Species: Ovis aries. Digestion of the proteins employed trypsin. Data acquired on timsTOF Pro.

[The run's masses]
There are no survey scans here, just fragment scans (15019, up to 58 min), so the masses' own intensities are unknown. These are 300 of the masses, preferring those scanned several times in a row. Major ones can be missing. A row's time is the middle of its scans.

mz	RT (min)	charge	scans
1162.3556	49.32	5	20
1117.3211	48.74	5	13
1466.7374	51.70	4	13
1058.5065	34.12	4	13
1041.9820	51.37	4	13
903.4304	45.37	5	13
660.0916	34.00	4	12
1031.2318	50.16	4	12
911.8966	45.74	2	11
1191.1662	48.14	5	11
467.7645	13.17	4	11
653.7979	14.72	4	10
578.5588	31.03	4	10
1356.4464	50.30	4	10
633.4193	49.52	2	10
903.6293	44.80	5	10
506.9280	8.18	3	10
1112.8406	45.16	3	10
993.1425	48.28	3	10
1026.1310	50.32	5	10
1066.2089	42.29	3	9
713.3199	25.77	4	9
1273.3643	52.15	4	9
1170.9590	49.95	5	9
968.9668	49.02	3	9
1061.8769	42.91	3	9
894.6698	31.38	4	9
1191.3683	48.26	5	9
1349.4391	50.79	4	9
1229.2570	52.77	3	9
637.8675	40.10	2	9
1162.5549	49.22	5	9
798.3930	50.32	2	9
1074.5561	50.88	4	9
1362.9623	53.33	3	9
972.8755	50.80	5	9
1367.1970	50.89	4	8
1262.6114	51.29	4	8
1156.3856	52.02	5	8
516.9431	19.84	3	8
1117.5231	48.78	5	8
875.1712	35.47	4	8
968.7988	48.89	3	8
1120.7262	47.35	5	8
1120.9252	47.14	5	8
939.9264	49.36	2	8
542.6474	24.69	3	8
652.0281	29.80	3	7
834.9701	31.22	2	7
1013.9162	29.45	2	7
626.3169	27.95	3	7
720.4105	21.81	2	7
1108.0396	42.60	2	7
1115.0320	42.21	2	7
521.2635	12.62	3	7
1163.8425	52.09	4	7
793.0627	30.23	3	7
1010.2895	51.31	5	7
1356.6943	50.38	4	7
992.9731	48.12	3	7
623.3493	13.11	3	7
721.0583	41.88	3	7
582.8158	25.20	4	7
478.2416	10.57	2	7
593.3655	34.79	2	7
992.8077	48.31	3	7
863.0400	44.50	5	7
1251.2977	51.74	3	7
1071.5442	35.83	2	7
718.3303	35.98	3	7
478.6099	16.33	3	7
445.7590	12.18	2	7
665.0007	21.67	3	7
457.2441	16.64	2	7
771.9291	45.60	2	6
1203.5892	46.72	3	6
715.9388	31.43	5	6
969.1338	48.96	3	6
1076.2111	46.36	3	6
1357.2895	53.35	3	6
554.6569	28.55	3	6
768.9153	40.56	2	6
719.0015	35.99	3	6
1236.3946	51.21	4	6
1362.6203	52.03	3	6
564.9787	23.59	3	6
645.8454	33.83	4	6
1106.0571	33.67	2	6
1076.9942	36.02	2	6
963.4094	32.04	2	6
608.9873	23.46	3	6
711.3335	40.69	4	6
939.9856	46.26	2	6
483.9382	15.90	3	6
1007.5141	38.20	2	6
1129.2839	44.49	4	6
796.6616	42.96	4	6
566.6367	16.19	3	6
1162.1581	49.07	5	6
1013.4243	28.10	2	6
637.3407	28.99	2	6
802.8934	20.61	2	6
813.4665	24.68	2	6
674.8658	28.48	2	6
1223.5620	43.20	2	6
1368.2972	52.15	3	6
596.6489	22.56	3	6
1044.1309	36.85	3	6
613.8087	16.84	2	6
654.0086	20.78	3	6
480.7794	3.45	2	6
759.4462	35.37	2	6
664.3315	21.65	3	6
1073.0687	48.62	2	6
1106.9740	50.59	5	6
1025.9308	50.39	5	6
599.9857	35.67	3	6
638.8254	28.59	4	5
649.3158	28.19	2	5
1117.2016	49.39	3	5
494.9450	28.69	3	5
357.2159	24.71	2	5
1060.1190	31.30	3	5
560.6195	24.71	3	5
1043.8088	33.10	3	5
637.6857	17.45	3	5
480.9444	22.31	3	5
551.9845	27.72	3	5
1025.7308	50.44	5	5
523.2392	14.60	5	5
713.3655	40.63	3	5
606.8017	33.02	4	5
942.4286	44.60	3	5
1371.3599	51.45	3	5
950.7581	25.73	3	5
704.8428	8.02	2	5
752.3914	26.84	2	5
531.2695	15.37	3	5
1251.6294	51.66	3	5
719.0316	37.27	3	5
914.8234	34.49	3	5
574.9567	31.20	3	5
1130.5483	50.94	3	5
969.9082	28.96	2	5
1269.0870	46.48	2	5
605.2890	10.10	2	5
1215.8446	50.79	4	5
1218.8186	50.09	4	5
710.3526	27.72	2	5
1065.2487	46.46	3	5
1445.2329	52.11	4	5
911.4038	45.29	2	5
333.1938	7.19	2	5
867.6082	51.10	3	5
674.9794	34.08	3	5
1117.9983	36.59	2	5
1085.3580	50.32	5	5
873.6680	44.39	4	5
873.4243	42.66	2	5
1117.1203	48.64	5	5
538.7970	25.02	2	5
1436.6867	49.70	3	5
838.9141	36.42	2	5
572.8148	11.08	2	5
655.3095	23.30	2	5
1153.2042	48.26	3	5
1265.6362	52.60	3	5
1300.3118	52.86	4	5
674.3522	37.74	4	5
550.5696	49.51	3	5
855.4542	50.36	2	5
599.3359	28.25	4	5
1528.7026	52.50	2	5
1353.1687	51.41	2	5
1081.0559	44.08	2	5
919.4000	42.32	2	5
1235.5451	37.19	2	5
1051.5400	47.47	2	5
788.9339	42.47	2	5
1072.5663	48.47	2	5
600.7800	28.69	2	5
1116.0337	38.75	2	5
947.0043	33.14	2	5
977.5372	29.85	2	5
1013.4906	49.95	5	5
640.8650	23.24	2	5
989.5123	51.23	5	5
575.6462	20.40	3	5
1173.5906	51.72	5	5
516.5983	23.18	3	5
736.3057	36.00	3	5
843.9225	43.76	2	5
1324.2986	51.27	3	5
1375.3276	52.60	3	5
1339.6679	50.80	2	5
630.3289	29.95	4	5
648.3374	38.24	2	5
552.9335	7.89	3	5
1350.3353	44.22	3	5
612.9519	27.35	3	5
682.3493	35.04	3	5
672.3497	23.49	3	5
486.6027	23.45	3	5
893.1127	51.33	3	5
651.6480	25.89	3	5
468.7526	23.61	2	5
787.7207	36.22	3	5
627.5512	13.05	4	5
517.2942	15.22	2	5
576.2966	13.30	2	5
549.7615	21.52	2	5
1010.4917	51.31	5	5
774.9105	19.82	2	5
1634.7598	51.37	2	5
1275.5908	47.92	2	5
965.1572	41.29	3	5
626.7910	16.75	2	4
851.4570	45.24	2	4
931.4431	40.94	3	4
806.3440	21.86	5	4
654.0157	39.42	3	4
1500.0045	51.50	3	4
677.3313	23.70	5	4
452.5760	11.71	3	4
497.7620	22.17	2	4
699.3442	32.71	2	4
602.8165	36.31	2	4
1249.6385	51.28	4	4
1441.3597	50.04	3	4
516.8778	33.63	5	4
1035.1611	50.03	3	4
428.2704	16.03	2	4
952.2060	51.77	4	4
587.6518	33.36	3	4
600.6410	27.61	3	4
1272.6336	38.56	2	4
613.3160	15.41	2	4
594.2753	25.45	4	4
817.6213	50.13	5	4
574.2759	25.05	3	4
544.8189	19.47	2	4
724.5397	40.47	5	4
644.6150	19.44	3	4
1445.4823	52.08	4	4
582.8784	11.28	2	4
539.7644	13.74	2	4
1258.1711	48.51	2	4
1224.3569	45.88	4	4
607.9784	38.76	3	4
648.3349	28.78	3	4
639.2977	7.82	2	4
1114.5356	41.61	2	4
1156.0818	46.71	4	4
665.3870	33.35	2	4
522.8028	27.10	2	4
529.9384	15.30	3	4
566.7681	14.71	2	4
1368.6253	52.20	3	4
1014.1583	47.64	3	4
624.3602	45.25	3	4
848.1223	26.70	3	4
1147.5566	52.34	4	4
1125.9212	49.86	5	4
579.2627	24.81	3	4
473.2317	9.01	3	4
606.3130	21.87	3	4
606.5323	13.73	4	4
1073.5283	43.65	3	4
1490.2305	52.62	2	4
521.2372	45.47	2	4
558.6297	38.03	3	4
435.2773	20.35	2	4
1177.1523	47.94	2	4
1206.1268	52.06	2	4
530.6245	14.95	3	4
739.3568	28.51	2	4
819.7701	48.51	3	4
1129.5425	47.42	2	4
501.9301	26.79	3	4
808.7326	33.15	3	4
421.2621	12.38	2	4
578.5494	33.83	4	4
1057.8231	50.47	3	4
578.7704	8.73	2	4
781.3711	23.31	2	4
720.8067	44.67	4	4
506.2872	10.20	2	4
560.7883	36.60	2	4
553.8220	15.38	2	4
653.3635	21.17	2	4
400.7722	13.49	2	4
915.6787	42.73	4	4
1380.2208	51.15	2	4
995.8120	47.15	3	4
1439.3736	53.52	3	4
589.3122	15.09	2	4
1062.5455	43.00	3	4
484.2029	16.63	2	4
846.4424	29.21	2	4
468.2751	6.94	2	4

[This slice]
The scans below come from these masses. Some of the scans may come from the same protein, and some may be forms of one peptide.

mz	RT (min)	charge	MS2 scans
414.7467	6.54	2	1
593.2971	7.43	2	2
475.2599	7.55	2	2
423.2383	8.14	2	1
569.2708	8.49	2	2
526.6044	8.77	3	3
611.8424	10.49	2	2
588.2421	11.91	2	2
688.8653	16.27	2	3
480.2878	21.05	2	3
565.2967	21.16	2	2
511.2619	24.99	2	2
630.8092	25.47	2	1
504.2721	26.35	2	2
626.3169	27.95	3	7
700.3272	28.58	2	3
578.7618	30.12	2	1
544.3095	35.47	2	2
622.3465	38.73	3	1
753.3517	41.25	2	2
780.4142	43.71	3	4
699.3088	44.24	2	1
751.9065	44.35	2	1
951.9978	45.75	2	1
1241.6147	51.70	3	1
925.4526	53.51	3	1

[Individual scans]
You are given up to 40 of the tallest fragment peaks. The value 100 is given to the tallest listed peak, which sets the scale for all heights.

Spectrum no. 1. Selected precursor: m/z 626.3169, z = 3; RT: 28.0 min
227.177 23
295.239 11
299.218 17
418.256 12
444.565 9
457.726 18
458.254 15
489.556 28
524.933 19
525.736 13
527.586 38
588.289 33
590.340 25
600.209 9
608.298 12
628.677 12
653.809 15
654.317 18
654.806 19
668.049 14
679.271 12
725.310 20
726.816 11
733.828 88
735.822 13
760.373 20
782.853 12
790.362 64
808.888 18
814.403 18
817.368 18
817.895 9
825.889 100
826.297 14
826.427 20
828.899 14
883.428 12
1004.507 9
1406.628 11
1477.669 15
Peaks accounted for: 1004.507 = y7, 588.289 = y9++ +GN, 653.809 = y10++ +M, 733.828 = y11++ +C[Carbamidomethyl], 790.362 = y12++ +L, 825.889 = y13++ +A, 227.177 = b2 +IL, 608.298 = y4-NH3, 725.310 = y11-NH3++, 817.368 = y13-NH3++, 654.317 = y10++ M+1
Sequence: ILALC[Carbamidomethyl]MGNHELYMRR, highly likely, 90%

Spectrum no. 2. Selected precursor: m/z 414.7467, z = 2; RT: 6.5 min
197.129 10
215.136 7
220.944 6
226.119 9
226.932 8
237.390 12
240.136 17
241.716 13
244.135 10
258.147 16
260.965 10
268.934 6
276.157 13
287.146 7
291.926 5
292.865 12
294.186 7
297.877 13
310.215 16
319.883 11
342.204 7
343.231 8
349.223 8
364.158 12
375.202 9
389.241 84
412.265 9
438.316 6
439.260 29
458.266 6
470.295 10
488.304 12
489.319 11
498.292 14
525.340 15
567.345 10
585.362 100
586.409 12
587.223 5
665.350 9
Peaks accounted for: no assignments
Sequence: unidentified

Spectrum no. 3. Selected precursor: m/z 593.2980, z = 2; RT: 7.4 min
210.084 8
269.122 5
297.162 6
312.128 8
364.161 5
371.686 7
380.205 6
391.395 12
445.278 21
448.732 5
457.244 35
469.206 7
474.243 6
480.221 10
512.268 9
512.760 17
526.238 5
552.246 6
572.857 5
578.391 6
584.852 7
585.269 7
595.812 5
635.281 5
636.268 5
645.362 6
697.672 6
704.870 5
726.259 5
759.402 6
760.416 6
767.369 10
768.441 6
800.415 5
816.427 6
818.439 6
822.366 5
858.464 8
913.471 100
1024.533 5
Peaks accounted for: 445.278 = y4, 645.362 = y6 +AE, 759.402 = y7 +N, 380.205 = y7++, 816.427 = y8 +G, 913.471 = y9 +P, 457.244 = y9++, 371.686 = y7-NH3++, 448.732 = y9-NH3++, 512.268 = y10-H2O++, 512.760 = y10-NH3++, 469.206 = int PGNAE
Sequence: GSQPGNAEGLQK, highly likely, 90%

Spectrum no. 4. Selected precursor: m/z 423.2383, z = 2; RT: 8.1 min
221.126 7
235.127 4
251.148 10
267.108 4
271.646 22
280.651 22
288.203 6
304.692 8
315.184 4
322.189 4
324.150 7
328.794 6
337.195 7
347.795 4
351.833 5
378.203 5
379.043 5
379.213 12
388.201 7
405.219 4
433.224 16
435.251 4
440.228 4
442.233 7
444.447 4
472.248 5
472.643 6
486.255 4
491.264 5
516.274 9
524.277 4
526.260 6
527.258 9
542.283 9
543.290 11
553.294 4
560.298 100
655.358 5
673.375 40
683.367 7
Peaks accounted for: 322.189 = y2 +FR, 560.298 = y4 +HT, 280.651 = y4++, 673.375 = y5 +L, 337.195 = y5++, 524.277 = b5, 542.283 = y4-H2O, 271.646 = y4-H2O++, 655.358 = y5-H2O, 405.219 = b4-H2O, 251.148 = int LH
Sequence: TALHTFR, more likely than not, 70%

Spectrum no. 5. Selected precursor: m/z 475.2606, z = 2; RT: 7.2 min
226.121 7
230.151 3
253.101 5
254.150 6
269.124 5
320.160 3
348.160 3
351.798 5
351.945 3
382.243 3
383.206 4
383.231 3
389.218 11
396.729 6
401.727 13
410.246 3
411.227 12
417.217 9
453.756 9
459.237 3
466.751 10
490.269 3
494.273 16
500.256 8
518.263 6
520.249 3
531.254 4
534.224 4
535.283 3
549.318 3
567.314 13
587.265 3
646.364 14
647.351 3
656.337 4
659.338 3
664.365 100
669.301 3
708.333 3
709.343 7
Peaks accounted for: 411.227 = y3 +YTK, 567.314 = y5 +GV, 664.365 = y6 +P, 396.729 = y7++ +K, 383.206 = b3 +[Carbamyl]-NKP, 230.151 = y2-H2O, 646.364 = y6-H2O, 647.351 = y6-NH3, 269.124 = b2-NH3, 466.751 = p-NH3++, 254.150 = int PGV, 320.160 = int GVY, 382.243 = int KPGV, 518.263 = int PGVYT
Sequence: [Carbamyl]-NKPGVYTK, more likely than not, 80% / NK[Carbamyl]PGVYTK, less likely, 10%

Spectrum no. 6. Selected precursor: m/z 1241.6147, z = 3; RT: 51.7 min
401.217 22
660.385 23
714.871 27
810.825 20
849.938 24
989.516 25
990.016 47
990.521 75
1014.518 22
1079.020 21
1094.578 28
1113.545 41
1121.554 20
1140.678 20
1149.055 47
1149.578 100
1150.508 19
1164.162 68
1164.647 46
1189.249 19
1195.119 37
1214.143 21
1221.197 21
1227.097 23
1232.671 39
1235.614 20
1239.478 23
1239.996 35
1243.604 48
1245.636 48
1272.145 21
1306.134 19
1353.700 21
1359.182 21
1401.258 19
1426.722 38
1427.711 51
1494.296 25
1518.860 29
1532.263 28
Peaks accounted for: 660.385 = y5, 1426.722 = y12, 989.516 = y18++, 1113.545 = b21++, 1149.055 = b22++ +A, 990.521 = y8-H2O, 1306.134 = b25-NH3++, 1235.614 = p-H2O+++, 990.016 = y18++ M+1
Sequence: GIFGFTDSDC[Carbamidomethyl]IGKISFPAIQAAPSFSNSFPQIFR, about even, 60%

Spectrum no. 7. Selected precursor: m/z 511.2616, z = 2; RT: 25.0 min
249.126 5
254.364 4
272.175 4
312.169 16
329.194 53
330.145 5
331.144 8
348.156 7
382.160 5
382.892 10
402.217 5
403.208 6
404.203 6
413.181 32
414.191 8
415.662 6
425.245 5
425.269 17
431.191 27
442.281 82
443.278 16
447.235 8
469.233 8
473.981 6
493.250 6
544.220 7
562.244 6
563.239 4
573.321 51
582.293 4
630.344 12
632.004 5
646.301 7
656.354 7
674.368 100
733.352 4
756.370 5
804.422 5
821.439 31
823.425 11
Peaks accounted for: 272.175 = y2 +PR, 329.194 = y3 +G, 442.281 = y4 +I, 573.321 = y5 +M, 674.368 = y6 +T, 821.439 = y7 +F, 348.156 = b3 +EAF, 312.169 = y3-NH3, 425.245 = y4-NH3, 656.354 = y6-H2O, 804.422 = y7-NH3, 402.217 = y7-H2O++, 330.145 = b3-H2O, 431.191 = b4-H2O, 562.244 = b5-H2O, 249.126 = int FT, 493.250 = int FTMI
Sequence: EAFTMIGPR, almost certain, 99%

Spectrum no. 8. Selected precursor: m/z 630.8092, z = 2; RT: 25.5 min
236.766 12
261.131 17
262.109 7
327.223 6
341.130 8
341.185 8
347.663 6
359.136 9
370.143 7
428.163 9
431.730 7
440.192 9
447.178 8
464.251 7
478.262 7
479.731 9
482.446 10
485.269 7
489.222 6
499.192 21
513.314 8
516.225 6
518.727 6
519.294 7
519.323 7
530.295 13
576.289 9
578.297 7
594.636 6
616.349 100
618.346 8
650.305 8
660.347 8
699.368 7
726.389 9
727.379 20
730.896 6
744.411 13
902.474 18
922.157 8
Peaks accounted for: 519.294 = y4, 616.349 = y5 +P, 744.411 = y6 +Q, 902.474 = y8 +SA, 359.136 = b3 +DGW, 727.379 = y6-NH3, 341.130 = b3-H2O, 428.163 = b4-H2O, 499.192 = b5-H2O
Sequence: DGWSAQPVC[Carbamidomethyl]IK, highly likely, 90%

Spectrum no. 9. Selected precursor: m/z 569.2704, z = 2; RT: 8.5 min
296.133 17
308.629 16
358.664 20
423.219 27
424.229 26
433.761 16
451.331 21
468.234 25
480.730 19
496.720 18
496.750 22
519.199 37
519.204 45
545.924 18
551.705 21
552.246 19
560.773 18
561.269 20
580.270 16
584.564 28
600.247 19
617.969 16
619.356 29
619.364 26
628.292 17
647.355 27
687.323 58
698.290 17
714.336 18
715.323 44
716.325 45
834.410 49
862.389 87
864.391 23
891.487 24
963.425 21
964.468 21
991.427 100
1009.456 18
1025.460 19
Peaks accounted for: 423.219 = y3 +FEK, 619.356 = y5 +PV, 519.199 = b4, 308.629 = b5++ +P, 715.323 = b6 +V, 862.389 = b7 +F, 991.427 = b8 +E, 698.290 = b6-NH3, 687.323 = a6
Sequence: SC[Carbamidomethyl]DRPVFEK, highly likely, 95%

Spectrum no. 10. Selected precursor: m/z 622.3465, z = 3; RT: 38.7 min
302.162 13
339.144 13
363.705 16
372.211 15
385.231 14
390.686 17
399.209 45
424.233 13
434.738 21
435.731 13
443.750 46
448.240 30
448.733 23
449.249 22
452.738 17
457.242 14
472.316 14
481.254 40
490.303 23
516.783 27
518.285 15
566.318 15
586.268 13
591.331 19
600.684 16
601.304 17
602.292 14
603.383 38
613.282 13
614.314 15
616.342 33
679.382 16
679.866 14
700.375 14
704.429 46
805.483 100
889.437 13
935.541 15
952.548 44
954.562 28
Peaks accounted for: 490.303 = y4, 603.383 = y5 +I, 704.429 = y6 +T, 805.483 = y7 +T, 952.548 = y8 +F, 385.231 = b3 +[Carbamyl]-RKG, 601.304 = b5 +TD, 700.375 = b6 +V, 457.242 = b8++ +NV, 448.240 = b8-H2O++, 448.733 = b8-NH3++, 679.866 = b12-NH3++, 616.342 = p-H2O+++
Sequence: [Carbamyl]-RKGTDVNVFTTILTTR, more likely than not, 70% / RK[Carbamyl]GTDVNVFTTILTTR, less likely, 5%

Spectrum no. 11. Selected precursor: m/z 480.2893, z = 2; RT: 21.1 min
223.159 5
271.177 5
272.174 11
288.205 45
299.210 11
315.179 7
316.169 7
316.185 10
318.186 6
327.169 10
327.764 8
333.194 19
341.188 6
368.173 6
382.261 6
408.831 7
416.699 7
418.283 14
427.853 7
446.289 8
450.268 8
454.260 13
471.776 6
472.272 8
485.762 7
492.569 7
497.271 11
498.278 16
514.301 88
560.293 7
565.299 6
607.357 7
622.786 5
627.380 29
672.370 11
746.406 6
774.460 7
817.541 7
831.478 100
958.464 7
Peaks accounted for: 288.205 = y2 +IR, 514.301 = y4 +PE, 627.380 = y5 +I, 774.460 = y6 +F, 831.478 = y7 +G, 333.194 = b3 +KGF, 672.370 = b6 +IPE, 271.177 = y2-NH3, 497.271 = y4-NH3, 315.179 = b3-H2O, 316.169 = b3-NH3, 471.776 = p-NH3++
Sequence: KGFIPEIR, almost certain, 99%

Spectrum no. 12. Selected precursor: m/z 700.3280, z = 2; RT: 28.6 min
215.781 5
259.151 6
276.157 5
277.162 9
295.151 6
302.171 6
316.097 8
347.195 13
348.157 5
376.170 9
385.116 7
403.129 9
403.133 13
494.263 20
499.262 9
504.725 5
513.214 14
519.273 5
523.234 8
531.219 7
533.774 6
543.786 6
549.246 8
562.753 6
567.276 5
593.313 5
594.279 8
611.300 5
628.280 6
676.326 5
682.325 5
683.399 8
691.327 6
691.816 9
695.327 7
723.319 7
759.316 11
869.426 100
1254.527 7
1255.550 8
Peaks accounted for: 276.157 = y2 +EK, 347.195 = y3 +A, 494.263 = y4 +F, 869.426 = y7 +PMF, 499.262 = y8++ +K, 593.313 = y10++ +TS, 316.097 = b3 +C[Pyro-carbamidomethyl]AT, 403.129 = b4 +S, 531.219 = b5 +K, 628.280 = b6 +P, 759.316 = b7 +M, 562.753 = b10++ +FFA, 533.774 = y9-H2O++, 385.116 = b4-H2O, 513.214 = b5-H2O, 691.327 = p-H2O++, 691.816 = p-NH3++, 348.157 = int FAE, 376.170 = int PMF, 594.279 = int PMFFA, 723.319 = int PMFFAE
Sequence: C[Pyro-carbamidomethyl]ATSKPMFFAEK, more likely than not, 70%

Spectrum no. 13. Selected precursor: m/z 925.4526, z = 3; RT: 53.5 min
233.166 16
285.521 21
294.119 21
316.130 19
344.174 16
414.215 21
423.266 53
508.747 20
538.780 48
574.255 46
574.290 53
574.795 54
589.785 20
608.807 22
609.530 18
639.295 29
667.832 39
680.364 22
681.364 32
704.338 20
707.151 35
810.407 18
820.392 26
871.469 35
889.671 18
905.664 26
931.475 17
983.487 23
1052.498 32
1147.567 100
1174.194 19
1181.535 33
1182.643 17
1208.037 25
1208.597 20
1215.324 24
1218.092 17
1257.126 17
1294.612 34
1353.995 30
Peaks accounted for: 423.266 = y3 +YIK, 680.364 = y5 +QE, 1052.498 = y8 +NEE, 1181.535 = y9 +E, 1294.612 = y10 +I, 820.392 = b7, 538.780 = b9++ +KQ, 1147.567 = b10 +A, 574.290 = b10++, 983.487 = b16++, 639.295 = y10-NH3++, 1257.126 = y20-NH3++, 931.475 = b8-NH3, 574.795 = b10++ M+1
Sequence: [Acetyl]-AMVSEFLKQAWFIENEEQEYIK, highly likely, 90%

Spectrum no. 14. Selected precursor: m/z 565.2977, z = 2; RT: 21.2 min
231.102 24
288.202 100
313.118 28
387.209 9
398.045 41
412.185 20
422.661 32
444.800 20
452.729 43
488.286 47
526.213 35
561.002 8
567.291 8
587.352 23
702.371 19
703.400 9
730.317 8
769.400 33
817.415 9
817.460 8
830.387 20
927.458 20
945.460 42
Peaks accounted for: 288.202 = y2 +LR, 488.286 = y4 +AE, 587.352 = y5 +V, 702.371 = y6 +D, 945.460 = y8 +EN, 927.458 = y8-H2O, 526.213 = b5-NH3
Sequence: ALENDVAELR, almost certain, 99%

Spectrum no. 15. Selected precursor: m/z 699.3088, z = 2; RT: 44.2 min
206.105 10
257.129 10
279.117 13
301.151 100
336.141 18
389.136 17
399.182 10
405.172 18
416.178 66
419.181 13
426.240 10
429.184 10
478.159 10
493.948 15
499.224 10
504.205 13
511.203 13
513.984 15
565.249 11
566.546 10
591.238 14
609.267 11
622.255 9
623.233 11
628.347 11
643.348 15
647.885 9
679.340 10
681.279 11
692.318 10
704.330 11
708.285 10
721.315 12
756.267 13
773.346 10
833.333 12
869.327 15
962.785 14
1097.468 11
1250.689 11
Peaks accounted for: 301.151 = y3 +PGQ, 416.178 = y4 +D, 279.117 = b2 +MF, 336.141 = b3 +G, 756.267 = b7, 1097.468 = b10 +LID, 623.233 = b6-H2O
Sequence: MFGSSMDLIDPGQ, highly likely, 90%

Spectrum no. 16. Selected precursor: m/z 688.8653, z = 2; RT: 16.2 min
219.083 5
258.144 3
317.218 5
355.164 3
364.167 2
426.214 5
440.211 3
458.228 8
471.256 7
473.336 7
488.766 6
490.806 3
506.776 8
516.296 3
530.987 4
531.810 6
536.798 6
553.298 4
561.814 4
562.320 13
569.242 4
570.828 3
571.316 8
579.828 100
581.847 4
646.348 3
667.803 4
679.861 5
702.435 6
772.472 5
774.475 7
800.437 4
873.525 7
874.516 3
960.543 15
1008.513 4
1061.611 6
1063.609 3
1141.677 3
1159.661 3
Peaks accounted for: 317.218 = y3 +VAK, 772.472 = y7, 873.525 = y8 +T, 960.543 = y9 +S, 1061.611 = y10 +T, 579.828 = y11++ +P, 219.083 = b2 +SM, 571.316 = y5-NH3, 570.828 = y11-H2O++, 679.861 = p-H2O++, 458.228 = int PTSTA
Sequence: SMPTSTALDRVAK, almost certain, 99%

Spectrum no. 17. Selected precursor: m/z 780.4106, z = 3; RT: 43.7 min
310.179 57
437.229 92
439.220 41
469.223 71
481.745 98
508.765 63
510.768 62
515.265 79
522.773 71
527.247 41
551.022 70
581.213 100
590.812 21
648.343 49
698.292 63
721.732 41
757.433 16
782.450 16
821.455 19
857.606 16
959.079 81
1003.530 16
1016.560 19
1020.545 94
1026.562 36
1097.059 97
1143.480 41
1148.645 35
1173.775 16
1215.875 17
Peaks accounted for: 310.179 = y2 +YK, 439.220 = y3 +E, 1020.545 = y8, 510.768 = y8++, 648.343 = y10++ +FK, 1026.562 = y16++, 522.773 = b9++, 1097.059 = b18++, 527.247 = b5-H2O
Sequence: SAEKEISLWFKPEELIEYK, highly likely, 90%

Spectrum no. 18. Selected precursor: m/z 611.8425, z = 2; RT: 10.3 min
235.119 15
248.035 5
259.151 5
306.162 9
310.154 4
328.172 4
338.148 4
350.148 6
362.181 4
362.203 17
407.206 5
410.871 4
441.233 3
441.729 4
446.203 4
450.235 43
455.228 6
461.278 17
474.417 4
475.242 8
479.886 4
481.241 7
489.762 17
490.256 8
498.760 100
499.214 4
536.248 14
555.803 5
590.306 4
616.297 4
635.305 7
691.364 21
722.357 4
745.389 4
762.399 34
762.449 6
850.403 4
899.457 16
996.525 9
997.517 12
Peaks accounted for: 362.203 = y3 +SQK, 590.306 = y5 +EV, 691.364 = y6 +T, 899.457 = y8 +HA, 450.235 = y8++, 996.525 = y9 +P, 498.760 = y9++, 461.278 = b4, 762.399 = b7 +ATE, 441.233 = y8-H2O++, 489.762 = y9-H2O++, 235.119 = int PH, 407.206 = int PHAT, 536.248 = int PHATE
Sequence: LLPHATEVSQK, almost certain, 99%

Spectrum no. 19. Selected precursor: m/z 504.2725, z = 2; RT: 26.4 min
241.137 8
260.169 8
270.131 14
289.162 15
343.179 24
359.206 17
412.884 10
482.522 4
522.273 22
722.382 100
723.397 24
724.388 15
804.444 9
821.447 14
Peaks accounted for: 359.206 = y3 +PSR, 522.273 = y4 +Y, 722.382 = y6 +SL, 821.447 = y7 +V
Sequence: WVSLYPSR, almost certain, 99%

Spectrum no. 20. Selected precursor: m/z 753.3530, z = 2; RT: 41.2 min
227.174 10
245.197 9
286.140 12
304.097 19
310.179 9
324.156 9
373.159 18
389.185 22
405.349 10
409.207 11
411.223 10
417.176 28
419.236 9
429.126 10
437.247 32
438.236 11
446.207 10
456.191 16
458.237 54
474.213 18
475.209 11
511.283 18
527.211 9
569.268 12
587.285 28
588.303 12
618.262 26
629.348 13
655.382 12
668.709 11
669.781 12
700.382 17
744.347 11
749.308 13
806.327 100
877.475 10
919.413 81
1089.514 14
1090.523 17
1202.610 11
Peaks accounted for: 458.237 = y4, 618.262 = y5 +C[Carbamidomethyl], 749.308 = y6 +M, 806.327 = y7 +G, 919.413 = y8 +L, 1089.514 = y10 +GL, 1202.610 = y11 +L, 304.097 = b3 +GMD, 417.176 = b4 +L, 587.285 = b6 +GL, 700.382 = b7 +L, 456.191 = b5-H2O, 569.268 = b6-H2O, 389.185 = a4, 744.347 = p-H2O++, 227.174 = int LL, 286.140 = int DLG, 1090.523 = y10 M+1
Sequence: GMDLGLLGMC[Carbamidomethyl]PGER, almost certain, 99%

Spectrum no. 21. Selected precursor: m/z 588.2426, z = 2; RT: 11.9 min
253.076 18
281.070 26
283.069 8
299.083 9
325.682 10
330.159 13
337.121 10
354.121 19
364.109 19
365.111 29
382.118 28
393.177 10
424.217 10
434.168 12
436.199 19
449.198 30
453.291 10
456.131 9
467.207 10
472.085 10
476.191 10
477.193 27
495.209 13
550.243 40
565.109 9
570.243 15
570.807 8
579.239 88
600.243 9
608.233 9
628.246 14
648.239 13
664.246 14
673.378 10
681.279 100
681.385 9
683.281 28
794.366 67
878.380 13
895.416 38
Peaks accounted for: 436.199 = y3 +C[Carbamidomethyl]TR, 550.243 = y4 +N, 681.279 = y5 +M, 794.366 = y6 +I, 895.416 = y7 +T, 281.070 = b2 +C[Pyro-carbamidomethyl]H, 382.118 = b3 +T, 495.209 = b4 +I, 664.246 = y5-NH3, 878.380 = y7-NH3, 364.109 = b3-H2O, 477.193 = b4-H2O, 608.233 = b5-H2O, 253.076 = a2, 354.121 = a3, 467.207 = a4, 579.239 = p-H2O++
Sequence: C[Pyro-carbamidomethyl]HTIMNC[Carbamidomethyl]TR, more likely than not, 75%

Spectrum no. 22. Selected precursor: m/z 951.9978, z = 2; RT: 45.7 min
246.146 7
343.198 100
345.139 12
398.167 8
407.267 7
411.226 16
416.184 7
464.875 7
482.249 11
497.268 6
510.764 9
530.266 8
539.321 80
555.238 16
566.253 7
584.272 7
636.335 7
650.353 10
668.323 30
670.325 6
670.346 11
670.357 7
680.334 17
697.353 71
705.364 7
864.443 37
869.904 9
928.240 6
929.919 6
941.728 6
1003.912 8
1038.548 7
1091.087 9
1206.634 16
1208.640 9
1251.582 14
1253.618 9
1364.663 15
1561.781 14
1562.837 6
Peaks accounted for: 246.146 = y3 +LGG, 343.198 = y4 +P, 539.321 = y6 +PV, 1038.548 = y10, 1206.634 = y12 +PA, 345.139 = b3 +ESQ, 416.184 = b4 +A, 584.272 = b6 +PA, 697.353 = b7 +L, 1251.582 = b12, 1364.663 = b13 +I, 398.167 = b4-H2O, 566.253 = b6-H2O, 680.334 = b7-NH3, 407.267 = int IPVP, 555.238 = int PAQEE, 668.323 = int PAQEEI
Sequence: ESQAPALPAQEEIPVPLGG, almost certain, 99%

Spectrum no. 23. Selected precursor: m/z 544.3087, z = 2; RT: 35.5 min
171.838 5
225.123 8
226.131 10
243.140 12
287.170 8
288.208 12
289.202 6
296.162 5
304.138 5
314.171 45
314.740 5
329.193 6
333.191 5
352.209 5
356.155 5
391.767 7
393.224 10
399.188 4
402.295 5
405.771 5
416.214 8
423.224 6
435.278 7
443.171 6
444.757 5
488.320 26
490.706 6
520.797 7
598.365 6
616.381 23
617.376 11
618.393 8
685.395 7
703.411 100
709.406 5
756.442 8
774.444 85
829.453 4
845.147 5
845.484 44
Peaks accounted for: 488.320 = y4, 616.381 = y5 +Q, 703.411 = y6 +S, 352.209 = y6++, 774.444 = y7 +A, 845.484 = y8 +A, 314.171 = b3 +[Acetyl]-SLA, 598.365 = y5-H2O, 685.395 = y6-H2O, 756.442 = y7-H2O, 225.123 = b2-H2O, 296.162 = b3-H2O, 416.214 = int SQSL
Sequence: [Acetyl]-SLAASQSLLR, almost certain, 99%

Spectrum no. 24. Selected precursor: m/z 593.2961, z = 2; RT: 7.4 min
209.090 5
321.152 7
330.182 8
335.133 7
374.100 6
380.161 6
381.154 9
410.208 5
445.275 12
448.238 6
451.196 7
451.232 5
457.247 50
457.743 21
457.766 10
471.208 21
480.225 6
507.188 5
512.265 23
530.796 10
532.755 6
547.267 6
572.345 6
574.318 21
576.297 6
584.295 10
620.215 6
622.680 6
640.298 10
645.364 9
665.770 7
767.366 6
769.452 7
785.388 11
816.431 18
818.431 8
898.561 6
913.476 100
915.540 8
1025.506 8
Same precursor as scan 3 and at about the same time. Recurring here: that scan's y4, y6, y8, y9 and y9++.
Peaks accounted for: 445.275 = y4, 574.318 = y5 +E, 645.364 = y6 +A, 816.431 = y8 +GN, 913.476 = y9 +P, 457.247 = y9++, 448.238 = y9-H2O++, 512.265 = y10-H2O++, 584.295 = p-H2O++
Sequence: GSQPGNAEGLQK, highly likely, 90%

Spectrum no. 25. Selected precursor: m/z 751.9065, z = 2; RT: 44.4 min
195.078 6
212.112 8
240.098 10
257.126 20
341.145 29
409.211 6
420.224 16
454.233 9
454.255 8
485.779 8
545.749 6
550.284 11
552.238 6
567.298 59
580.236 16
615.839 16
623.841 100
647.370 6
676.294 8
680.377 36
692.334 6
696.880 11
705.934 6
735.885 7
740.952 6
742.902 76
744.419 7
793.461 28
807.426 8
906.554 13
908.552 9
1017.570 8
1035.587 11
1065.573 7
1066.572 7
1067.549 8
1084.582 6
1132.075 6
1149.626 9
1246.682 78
Peaks accounted for: 420.224 = y3 +WSK, 567.298 = y4 +F, 680.377 = y5 +I, 793.461 = y6 +L, 906.554 = y7 +I, 1035.587 = y8 +E, 1149.626 = y9 +N, 1246.682 = y10 +P, 623.841 = y10++, 257.126 = b2 +QQ, 1017.570 = y8-H2O, 240.098 = b2-NH3, 580.236 = b5-NH3, 692.334 = b6-H2O, 1065.573 = b9-H2O, 1066.572 = b9-NH3, 742.902 = p-H2O++, 341.145 = int PNE, 454.233 = int PNEI
Sequence: QQPNEILIFWSK, almost certain, 99%

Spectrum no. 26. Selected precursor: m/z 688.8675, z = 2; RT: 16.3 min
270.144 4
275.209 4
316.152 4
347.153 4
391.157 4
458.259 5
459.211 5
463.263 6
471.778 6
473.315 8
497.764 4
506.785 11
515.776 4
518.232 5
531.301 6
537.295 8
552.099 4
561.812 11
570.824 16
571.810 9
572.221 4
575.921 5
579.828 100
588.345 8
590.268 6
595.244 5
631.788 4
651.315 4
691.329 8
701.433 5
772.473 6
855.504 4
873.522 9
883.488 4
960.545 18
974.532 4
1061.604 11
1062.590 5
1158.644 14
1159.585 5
Same precursor as scan 16 and at about the same time. The peaks in common include scan 16's y7, y8, y9, y10 and y11++.
Peaks accounted for: 473.315 = y4, 588.345 = y5 +D, 701.433 = y6 +L, 772.473 = y7 +A, 873.522 = y8 +T, 960.545 = y9 +S, 1061.604 = y10 +T, 531.301 = y10++, 1158.644 = y11 +P, 579.828 = y11++, 1159.585 = b11, 855.504 = y8-H2O, 471.778 = y9-H2O++, 570.824 = y11-H2O++
Sequence: SMPTSTALDRVAK, almost certain, 99%

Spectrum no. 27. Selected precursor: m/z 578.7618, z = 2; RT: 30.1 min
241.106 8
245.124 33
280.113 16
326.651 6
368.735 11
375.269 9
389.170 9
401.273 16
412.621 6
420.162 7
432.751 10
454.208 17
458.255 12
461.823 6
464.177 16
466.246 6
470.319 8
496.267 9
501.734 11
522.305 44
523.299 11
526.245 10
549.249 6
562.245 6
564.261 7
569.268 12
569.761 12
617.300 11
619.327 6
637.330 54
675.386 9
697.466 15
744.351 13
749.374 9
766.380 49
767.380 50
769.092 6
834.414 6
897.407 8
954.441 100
Peaks accounted for: 522.305 = y4, 637.330 = y5 +D, 766.380 = y6 +E, 897.407 = y7 +M, 954.441 = y8 +G, 245.124 = y2-NH3, 619.327 = y5-H2O, 569.761 = p-H2O++
Sequence: AMGMEDFISR, almost certain, 99%

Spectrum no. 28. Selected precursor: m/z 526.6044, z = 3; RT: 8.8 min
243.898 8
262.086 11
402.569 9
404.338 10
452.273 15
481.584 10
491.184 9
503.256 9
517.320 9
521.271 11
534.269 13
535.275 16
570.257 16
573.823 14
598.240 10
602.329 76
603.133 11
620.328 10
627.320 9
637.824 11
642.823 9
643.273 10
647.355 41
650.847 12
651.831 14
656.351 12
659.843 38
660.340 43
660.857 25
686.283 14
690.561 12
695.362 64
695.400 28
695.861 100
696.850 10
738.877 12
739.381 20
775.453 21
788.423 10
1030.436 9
Peaks accounted for: 534.269 = y4, 647.355 = y5 +I, 775.453 = y6 +K, 452.273 = y7++ +K, 573.823 = y9++ +NE, 602.329 = y10++ +G, 659.843 = y11++ +D, 695.362 = y12++ +A, 738.877 = y13++ +S, 660.340 = y11++ M+1, 695.861 = y12++ M+1, 739.381 = y13++ M+1
Sequence: TSADGNEKKIEMVR, almost certain, 99%

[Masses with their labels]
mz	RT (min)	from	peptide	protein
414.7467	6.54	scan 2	no label	-
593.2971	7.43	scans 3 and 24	GSQPGNAEGLQK	APOA4
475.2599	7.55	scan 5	[Carbamyl]-NKPGVYTK (site uncertain)	Trypsin (P00761) of Sus scrofa, a contaminant
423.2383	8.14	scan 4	TALHTFR (uncertain)	Sushi domain-containing protein (A0A836A4R9), if the peptide is right
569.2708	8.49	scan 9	SC[Carbamidomethyl]DRPVFEK	Sushi domain-containing protein (A0A836A4R9)
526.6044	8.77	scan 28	TSADGNEKKIEMVR	14-3-3 domain-containing protein (A0A6P7DFS2)
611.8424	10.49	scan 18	LLPHATEVSQK	APOA4
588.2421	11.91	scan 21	C[Pyro-carbamidomethyl]HTIMNC[Carbamidomethyl]TR (uncertain)	SDHB, if the peptide is right
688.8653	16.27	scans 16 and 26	SMPTSTALDRVAK	PGM5
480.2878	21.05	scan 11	KGFIPEIR	Sushi domain-containing protein (A0A836A4R9)
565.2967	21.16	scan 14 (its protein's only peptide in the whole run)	ALENDVAELR	Lamin-B2 (A0A836A635) (rests on one peptide)
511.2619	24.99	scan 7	EAFTMIGPR	Sushi domain-containing protein (A0A836A4R9)
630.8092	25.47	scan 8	DGWSAQPVC[Carbamidomethyl]IK	Sushi domain-containing protein (A0A836A4R9)
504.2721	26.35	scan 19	WVSLYPSR	Sushi domain-containing protein (A0A836A4R9)
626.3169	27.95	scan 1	ILALC[Carbamidomethyl]MGNHELYMRR	FERM domain-containing protein (A0A836CQ71)
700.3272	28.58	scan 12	C[Pyro-carbamidomethyl]ATSKPMFFAEK (uncertain)	ANXA1, if the peptide is right
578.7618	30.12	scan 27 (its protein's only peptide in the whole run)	AMGMEDFISR	C8A (rests on one peptide)
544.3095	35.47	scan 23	[Acetyl]-SLAASQSLLR	SCP2
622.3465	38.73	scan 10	[Carbamyl]-RKGTDVNVFTTILTTR (uncertain)	ANXA1, if the peptide is right
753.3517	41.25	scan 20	GMDLGLLGMC[Carbamidomethyl]PGER	peptidylprolyl isomerase (A0A836CXT9)
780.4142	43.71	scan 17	SAEKEISLWFKPEELIEYK	Nucleoside diphosphate kinase (A0A835ZYB4)
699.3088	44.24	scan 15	MFGSSMDLIDPGQ	cAMP-dependent protein kinase type II-alpha regulatory subunit (A0A6P3YN42)
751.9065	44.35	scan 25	QQPNEILIFWSK	CRP
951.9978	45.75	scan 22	ESQAPALPAQEEIPVPLGG	APOA4
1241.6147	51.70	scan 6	GIFGFTDSDC[Carbamidomethyl]IGKISFPAIQAAPSFSNSFPQIFR (uncertain)	Tryptophan--tRNA ligase, cytoplasmic (A0A835ZYM2), if the peptide is right
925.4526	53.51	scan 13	[Acetyl]-AMVSEFLKQAWFIENEEQEYIK	ANXA1

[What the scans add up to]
- Scans 3, 18, 22 and 24: 3 peptides of Apolipoprotein A4 (APOA4, A0AC11CKK6). These scans cover residues 113-123, 276-287 and 362-380 of its 380 residues.
- Scans 7, 8, 9, 11 and 19: 5 peptides of Sushi domain-containing protein (JEQ12_003536, A0A836A4R9). These scans cover residues 71-78, 296-303, 495-514 and 720-728 of its 1232 residues. Scan 4 may belong here too.